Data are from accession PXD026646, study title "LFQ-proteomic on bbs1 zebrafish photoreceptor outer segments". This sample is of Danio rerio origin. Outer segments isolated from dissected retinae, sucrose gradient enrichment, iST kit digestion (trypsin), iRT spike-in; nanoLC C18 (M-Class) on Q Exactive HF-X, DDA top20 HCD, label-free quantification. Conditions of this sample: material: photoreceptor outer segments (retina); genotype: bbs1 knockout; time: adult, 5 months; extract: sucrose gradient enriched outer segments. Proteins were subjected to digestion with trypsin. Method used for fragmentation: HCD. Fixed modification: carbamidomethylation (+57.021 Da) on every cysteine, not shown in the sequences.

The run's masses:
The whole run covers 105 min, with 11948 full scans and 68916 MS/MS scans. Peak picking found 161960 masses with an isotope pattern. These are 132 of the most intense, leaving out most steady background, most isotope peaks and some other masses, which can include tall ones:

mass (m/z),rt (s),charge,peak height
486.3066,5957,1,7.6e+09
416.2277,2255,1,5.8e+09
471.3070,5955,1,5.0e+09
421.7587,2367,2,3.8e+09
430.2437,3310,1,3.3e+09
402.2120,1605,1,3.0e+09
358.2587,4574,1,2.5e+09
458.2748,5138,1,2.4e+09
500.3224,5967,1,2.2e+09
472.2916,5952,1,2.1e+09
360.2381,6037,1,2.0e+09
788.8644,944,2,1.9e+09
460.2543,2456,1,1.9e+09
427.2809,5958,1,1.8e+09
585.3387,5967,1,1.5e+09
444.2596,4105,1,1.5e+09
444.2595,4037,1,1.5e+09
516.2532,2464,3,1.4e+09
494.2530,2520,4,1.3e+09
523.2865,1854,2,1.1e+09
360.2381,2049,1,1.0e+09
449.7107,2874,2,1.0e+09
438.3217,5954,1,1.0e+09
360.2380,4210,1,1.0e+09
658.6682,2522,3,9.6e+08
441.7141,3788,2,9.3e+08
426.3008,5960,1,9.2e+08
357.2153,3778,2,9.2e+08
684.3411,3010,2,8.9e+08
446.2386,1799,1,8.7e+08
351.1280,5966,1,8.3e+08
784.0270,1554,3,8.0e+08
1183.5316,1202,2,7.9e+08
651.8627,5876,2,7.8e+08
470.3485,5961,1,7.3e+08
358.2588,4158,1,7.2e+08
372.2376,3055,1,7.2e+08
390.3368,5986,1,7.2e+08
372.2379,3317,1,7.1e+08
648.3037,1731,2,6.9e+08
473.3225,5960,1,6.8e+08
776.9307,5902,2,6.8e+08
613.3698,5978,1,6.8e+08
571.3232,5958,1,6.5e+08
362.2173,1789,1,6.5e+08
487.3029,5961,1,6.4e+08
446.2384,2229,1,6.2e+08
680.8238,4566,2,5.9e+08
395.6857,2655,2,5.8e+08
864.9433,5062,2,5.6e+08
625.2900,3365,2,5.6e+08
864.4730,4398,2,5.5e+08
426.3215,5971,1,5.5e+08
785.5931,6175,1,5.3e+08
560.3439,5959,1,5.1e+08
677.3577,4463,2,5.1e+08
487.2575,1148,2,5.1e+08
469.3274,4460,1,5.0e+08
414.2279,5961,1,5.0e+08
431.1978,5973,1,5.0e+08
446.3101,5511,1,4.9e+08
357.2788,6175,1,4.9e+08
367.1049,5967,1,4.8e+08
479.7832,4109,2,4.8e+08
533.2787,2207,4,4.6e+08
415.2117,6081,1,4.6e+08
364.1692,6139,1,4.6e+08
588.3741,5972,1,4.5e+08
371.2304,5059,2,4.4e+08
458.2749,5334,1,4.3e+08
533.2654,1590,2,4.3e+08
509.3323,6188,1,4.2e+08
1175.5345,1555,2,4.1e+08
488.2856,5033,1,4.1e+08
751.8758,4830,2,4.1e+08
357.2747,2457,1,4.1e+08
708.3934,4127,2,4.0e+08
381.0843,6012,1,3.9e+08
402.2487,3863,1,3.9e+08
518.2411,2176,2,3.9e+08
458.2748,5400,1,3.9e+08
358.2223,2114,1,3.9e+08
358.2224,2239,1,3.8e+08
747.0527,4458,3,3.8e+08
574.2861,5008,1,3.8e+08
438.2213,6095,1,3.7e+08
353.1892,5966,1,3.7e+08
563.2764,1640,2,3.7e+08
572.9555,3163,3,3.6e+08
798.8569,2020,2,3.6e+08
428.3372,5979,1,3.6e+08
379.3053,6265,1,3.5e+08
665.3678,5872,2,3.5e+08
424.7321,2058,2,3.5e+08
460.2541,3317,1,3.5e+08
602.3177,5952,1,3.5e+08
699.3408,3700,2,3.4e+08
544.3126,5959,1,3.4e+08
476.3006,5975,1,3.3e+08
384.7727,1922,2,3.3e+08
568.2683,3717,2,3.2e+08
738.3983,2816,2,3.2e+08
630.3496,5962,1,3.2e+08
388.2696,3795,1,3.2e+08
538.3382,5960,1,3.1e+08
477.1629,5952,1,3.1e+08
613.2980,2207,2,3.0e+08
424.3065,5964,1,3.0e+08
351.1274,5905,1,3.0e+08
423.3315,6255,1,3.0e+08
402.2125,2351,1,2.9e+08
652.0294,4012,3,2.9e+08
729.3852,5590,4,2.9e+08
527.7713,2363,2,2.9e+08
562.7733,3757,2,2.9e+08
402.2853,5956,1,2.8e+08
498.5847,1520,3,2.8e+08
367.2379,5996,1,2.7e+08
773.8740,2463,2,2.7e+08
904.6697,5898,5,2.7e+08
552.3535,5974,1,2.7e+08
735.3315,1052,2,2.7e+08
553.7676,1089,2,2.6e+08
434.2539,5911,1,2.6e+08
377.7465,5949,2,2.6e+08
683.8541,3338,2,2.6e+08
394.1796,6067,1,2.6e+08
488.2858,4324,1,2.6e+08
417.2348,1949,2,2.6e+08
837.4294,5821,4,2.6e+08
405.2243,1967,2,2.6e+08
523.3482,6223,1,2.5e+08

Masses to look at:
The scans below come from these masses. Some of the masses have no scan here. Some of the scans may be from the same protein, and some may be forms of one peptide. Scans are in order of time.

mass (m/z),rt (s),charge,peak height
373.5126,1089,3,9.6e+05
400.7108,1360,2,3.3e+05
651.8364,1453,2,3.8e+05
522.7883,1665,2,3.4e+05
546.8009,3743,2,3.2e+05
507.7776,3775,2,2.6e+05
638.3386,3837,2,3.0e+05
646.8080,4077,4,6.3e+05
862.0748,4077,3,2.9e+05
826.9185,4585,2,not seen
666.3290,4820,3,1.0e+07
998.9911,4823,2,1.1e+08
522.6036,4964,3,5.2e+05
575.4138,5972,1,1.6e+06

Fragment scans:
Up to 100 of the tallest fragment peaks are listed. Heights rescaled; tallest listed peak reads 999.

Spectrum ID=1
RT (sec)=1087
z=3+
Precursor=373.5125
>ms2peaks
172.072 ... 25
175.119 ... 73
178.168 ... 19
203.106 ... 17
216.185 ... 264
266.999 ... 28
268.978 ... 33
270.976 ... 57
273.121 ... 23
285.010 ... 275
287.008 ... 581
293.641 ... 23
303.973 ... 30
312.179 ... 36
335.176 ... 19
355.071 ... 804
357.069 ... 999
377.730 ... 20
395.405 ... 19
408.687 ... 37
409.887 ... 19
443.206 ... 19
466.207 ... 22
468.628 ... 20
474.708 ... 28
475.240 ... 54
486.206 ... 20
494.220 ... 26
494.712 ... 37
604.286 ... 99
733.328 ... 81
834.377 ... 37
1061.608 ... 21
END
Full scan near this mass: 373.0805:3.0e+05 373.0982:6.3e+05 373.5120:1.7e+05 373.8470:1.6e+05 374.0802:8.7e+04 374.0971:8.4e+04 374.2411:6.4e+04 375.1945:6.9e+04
Peak labels:
ion	m/z
y1	175.119
y2	312.179
y3	475.240
y4	604.286
y5	733.328
y6	834.377
y7^2	474.708
y4-18^2	293.641
y6-18^2	408.687
y8-18^2	494.220
y8-17^2	494.712
Best candidate: LGNTEEYHR
Confidence: probable, 90%

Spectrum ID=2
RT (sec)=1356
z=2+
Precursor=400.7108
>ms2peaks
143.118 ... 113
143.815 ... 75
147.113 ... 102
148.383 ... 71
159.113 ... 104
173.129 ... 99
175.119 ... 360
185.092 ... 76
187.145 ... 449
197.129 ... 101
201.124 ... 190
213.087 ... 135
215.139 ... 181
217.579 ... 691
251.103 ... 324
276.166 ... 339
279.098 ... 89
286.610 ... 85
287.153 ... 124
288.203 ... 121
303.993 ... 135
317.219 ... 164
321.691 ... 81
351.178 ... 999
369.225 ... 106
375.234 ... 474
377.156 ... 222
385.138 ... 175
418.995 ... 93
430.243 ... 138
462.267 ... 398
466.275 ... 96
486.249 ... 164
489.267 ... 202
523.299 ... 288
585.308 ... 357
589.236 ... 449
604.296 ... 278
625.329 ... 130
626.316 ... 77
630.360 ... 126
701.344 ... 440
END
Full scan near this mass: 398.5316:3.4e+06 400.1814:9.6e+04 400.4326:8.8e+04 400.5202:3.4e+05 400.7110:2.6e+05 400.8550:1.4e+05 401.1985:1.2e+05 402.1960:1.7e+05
Peak labels:
ion	m/z
y1	147.113
y3	317.219
y5	489.267
y6	604.296
y7	701.344
y7^2	351.178
b2	197.129
internal PDGD	385.138
Best candidate: VPDGDLGK
Confidence: secure, 98%

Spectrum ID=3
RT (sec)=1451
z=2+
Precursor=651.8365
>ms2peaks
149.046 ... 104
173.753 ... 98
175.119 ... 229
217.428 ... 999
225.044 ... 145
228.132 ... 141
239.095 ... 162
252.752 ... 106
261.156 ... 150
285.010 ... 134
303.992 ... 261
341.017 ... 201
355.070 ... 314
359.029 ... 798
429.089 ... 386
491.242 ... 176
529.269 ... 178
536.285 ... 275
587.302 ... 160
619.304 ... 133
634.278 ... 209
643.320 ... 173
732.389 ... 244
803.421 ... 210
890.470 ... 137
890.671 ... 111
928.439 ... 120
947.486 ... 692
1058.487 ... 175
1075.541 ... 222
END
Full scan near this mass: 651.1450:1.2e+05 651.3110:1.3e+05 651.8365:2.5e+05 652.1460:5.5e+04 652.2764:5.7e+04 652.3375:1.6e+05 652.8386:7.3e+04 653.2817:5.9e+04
Peak labels:
ion	m/z
y3	261.156
y5	491.242
y6	619.304
y7	732.389
y8	803.421
y9	890.470
y10	947.486
y11	1075.541
b2	228.132
y11-18^2	529.269
parent-17^2	643.320
Best candidate: LNQGSALQTEGGK
Confidence: secure, 99%

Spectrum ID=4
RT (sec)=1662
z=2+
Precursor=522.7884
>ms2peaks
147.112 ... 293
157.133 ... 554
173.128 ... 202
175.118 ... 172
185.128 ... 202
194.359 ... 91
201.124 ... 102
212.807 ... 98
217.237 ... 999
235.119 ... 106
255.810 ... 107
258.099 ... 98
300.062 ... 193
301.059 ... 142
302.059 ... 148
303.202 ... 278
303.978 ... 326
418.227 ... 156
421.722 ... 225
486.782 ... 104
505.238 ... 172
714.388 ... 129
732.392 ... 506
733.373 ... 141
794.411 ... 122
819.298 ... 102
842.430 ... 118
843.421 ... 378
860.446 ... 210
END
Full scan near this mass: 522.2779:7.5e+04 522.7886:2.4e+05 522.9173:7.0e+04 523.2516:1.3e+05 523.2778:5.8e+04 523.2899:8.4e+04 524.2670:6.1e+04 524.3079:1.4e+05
Peak labels:
ion	m/z
y1	147.112
y3	303.202
y4	418.227
y7	732.392
y8	860.446
b2	185.128
y8-18	842.430
y8-17	843.421
y8-18^2	421.722
a2	157.133
Best candidate: ALQSQVDGVK
Confidence: probable, 90%

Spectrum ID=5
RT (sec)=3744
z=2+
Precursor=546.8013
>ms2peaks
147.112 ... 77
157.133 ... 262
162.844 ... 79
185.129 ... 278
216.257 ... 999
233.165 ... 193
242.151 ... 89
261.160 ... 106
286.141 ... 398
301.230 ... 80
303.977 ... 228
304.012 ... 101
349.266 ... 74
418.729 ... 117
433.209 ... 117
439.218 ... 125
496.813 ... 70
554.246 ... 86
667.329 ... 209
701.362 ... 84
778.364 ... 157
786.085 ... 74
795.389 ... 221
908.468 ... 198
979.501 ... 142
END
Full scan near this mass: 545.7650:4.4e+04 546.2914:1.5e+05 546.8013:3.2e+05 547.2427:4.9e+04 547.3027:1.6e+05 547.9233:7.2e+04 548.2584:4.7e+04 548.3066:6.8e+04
Peak labels:
ion	m/z
y1	147.112
y3	439.218
y4	554.246
y5	667.329
y6	795.389
y7	908.468
y8	979.501
b2	185.129
y6-17	778.364
a2	157.133
Best candidate: LAIQLDYEK
Confidence: secure, 99%

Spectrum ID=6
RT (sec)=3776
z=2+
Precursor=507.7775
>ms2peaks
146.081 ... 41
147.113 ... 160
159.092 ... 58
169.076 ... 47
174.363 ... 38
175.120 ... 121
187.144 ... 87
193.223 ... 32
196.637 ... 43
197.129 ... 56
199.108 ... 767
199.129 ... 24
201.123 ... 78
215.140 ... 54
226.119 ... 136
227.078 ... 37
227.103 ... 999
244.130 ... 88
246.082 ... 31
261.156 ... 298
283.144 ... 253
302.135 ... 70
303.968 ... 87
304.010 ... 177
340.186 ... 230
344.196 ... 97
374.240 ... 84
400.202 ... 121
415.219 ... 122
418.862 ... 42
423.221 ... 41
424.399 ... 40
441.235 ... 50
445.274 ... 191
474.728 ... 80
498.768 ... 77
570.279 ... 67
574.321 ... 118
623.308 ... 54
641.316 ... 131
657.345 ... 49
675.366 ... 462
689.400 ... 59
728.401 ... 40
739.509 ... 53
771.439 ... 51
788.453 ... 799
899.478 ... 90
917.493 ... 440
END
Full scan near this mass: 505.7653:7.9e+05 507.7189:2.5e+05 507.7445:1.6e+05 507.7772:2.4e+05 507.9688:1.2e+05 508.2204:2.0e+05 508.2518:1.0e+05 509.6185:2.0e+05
Peak labels:
ion	m/z
y1	147.113
y2	261.156
y3	374.240
y4	445.274
y5	574.321
y6	675.366
y7	788.453
y8	917.493
b2	227.103
b3	340.186
b4	441.235
b5	570.279
b6	641.316
y2-17	244.130
y8-18	899.478
b4-18	423.221
b6-18	623.308
a2	199.108
parent-18^2	498.768
internal LT-28	187.144
internal LT-18	197.129
internal LT	215.140
internal TEA	302.135
internal LTEA	415.219
Best candidate: PELTEALNK
Confidence: secure, 99%

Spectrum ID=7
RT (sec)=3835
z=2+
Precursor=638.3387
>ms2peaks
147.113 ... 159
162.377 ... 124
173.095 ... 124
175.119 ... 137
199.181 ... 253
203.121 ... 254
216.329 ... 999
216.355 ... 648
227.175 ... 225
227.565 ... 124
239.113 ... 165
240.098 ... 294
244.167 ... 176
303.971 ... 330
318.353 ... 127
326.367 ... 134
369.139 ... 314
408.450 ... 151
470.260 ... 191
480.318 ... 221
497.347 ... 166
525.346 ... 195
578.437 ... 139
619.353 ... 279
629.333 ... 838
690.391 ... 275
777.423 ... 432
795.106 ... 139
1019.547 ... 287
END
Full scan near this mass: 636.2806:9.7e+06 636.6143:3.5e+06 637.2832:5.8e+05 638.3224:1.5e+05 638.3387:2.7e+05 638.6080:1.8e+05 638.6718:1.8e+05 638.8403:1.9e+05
Peak labels:
ion	m/z
y1	175.119
y5	619.353
y6	690.391
y7	777.423
y9	1019.547
b2-18	239.113
b2-17	240.098
b3-17	369.139
parent-18^2	629.333
Best candidate: QQELSASPFLR
Confidence: probable, 95%

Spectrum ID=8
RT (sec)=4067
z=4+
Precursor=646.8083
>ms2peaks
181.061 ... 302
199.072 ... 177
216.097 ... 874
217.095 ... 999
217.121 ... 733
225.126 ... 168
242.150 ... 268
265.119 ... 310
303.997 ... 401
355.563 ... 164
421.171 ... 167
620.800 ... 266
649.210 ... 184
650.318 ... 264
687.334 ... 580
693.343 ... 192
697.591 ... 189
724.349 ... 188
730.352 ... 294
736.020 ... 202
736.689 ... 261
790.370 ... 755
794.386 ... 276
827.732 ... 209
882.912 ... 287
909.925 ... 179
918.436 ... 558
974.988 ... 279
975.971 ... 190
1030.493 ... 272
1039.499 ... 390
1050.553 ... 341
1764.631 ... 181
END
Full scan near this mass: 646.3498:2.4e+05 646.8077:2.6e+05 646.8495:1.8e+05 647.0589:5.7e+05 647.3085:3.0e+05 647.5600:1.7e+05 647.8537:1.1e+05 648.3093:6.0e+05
Peak labels:
ion	m/z
y6	794.386
y14^2	882.912
y15^2	918.436
y16^2	974.988
y16^3	650.318
y18^3	736.020
y19^3	790.370
b2	216.097
y15-17^2	909.925
y17-17^2	1030.493
b2-17	199.072
internal QYE	421.171
Best candidate: SQYEQLAEQNRKDAEAWFNEK
Confidence: probable, 90%

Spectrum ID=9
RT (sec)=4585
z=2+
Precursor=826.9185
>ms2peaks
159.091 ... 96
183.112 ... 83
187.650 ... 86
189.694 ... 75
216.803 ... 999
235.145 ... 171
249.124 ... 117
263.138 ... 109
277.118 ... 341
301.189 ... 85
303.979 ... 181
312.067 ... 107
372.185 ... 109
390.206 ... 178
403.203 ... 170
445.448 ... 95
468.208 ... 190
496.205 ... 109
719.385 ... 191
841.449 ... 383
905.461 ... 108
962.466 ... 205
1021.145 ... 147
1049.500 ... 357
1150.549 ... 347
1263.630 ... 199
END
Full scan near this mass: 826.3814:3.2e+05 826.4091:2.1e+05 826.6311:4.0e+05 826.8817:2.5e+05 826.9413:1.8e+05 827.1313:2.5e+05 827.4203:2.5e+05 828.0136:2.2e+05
Peak labels:
ion	m/z
y7	719.385
y9	905.461
y10	962.466
y11	1049.500
y12	1150.549
y13	1263.630
b2	277.118
b3	390.206
b3-18	372.185
a2	249.124
Best candidate: EFILTSGGESAPAFAR
Confidence: probable, 90%

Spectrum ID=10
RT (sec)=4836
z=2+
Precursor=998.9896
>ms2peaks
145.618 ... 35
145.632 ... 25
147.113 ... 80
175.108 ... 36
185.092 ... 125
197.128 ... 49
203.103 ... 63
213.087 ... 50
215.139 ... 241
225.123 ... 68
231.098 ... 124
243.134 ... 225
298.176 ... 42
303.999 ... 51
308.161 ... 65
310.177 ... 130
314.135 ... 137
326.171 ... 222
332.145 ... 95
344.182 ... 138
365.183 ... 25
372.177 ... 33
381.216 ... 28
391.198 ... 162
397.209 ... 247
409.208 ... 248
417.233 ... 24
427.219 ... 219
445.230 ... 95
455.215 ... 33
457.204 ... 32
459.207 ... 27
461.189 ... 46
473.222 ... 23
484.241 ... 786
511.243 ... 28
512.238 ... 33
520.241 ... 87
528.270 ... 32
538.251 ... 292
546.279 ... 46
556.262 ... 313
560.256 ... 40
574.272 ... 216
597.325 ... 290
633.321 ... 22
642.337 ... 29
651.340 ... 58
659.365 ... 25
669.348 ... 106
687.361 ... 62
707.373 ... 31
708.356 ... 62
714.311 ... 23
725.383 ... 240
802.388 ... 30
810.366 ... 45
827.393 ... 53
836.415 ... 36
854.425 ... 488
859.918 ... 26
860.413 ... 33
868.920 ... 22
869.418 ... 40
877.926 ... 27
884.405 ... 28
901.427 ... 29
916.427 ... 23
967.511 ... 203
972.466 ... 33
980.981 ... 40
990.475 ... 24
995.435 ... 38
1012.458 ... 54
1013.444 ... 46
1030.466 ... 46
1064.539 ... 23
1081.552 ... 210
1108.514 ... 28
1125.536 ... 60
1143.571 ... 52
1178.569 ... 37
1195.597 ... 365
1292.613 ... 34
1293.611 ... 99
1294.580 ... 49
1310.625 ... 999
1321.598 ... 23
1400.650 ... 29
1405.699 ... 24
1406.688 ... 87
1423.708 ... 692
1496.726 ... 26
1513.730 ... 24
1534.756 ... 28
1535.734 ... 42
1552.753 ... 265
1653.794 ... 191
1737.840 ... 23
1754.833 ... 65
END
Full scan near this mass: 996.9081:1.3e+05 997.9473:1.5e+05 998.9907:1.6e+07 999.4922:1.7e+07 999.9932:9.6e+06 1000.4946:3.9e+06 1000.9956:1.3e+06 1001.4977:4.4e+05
Peak labels:
ion	m/z
y1	147.113
y2	310.177
y3	397.209
y4	484.241
y5	597.325
y6	725.383
y7	854.425
y8	967.511
y9	1081.552
y10	1195.597
y11	1310.625
y12	1423.708
y13	1552.753
y14	1653.794
y15	1754.833
y15^2	877.926
b2	243.134
b3	344.182
b4	445.230
b5	574.272
b6	687.361
b7	802.388
b8	916.427
b9	1030.466
b12	1400.650
b13	1513.730
y6-18	707.373
y6-17	708.356
y7-18	836.415
y10-17	1178.569
y11-18	1292.613
y12-18	1405.699
y12-17	1406.688
y13-17	1535.734
y15-18^2	868.920
y15-17^2	869.418
b2-18	225.123
b3-18	326.171
b4-18	427.219
b5-18	556.262
b6-18	669.348
b9-18	1012.458
b9-17	1013.444
b10-18	1125.536
b13-17	1496.726
a2	215.139
a4	417.233
a5	546.279
a6	659.365
parent-17^2	990.475
internal TT-28	175.108
internal TT-18	185.092
internal TT	203.103
internal TE-18	213.087
internal TE	231.098
internal TTE-18	314.135
internal TTE	332.145
internal IDNN	457.204
internal TEID	459.207
Best candidate: ELTTEIDNNIEQISSYK
Confidence: secure, 99%

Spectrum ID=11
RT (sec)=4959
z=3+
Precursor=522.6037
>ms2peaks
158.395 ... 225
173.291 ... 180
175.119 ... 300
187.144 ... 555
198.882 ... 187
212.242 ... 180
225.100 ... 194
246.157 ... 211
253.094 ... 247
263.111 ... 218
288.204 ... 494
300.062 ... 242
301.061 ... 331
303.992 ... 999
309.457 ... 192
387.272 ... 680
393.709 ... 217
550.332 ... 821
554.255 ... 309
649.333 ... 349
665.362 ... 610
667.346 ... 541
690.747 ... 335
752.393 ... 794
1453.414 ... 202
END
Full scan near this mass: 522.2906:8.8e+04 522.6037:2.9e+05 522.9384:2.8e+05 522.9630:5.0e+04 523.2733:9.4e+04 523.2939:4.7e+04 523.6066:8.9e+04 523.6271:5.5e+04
Peak labels:
ion	m/z
y1	175.119
y2	288.204
y3	387.272
y4	550.332
y5	665.362
y6	752.393
b5	554.255
b6	667.346
b6-18	649.333
a2	187.144
internal HS	225.100
internal DH	253.094
Best candidate: TLDHSLFSDYVLR
Confidence: secure, 99%

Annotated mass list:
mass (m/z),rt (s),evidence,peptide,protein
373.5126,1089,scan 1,LGNTEEYHR,iba57
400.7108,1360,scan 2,VPDGDLGK,eif5a
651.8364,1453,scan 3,LNQGSALQTEGGK,iba57
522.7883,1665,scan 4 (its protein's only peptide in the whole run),ALQSQVDGVK,vamp8 (rests on one peptide)
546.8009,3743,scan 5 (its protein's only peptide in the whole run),LAIQLDYEK,smc1al (rests on one peptide)
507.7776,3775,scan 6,PELTEALNK,etfa
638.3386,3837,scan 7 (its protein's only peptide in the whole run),QQELSASPFLR,mrps30 (rests on one peptide)
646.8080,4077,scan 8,SQYEQLAEQNRKDAEAWFNEK,"KRT10 of Homo sapiens (or a close relative), a contaminant"
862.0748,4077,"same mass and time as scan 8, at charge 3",SQYEQLAEQNRKDAEAWFNEK,"KRT10 of Homo sapiens (or a close relative), a contaminant"
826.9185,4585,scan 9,EFILTSGGESAPAFAR,trhde.1
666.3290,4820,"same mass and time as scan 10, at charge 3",ELTTEIDNNIEQISSYK,"KRT10 of Homo sapiens (or a close relative), a contaminant"
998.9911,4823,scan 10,ELTTEIDNNIEQISSYK,"KRT10 of Homo sapiens (or a close relative), a contaminant"
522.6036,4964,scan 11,TLDHSLFSDYVLR,trhde.1
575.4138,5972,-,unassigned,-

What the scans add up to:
- Scans 1 and 3: 2 peptides of Iron-sulfur cluster assembly factor IBA57, mitochondrial (iba57, B8JMH0). These scans cover residues 211-219 and 289-301 of its 354 residues.
- Scans 8 and 10: 2 peptides of Keratin, type I cytoskeletal 10 (KRT10, P13645, Homo sapiens), a common contaminant. These scans cover residues 323-343 and 346-362 of its 584 residues.
- Scans 9 and 11: 2 peptides of Aminopeptidase (trhde.1, A0A8M1Q7Z4). These scans cover residues 741-753 and 950-965 of its 994 residues.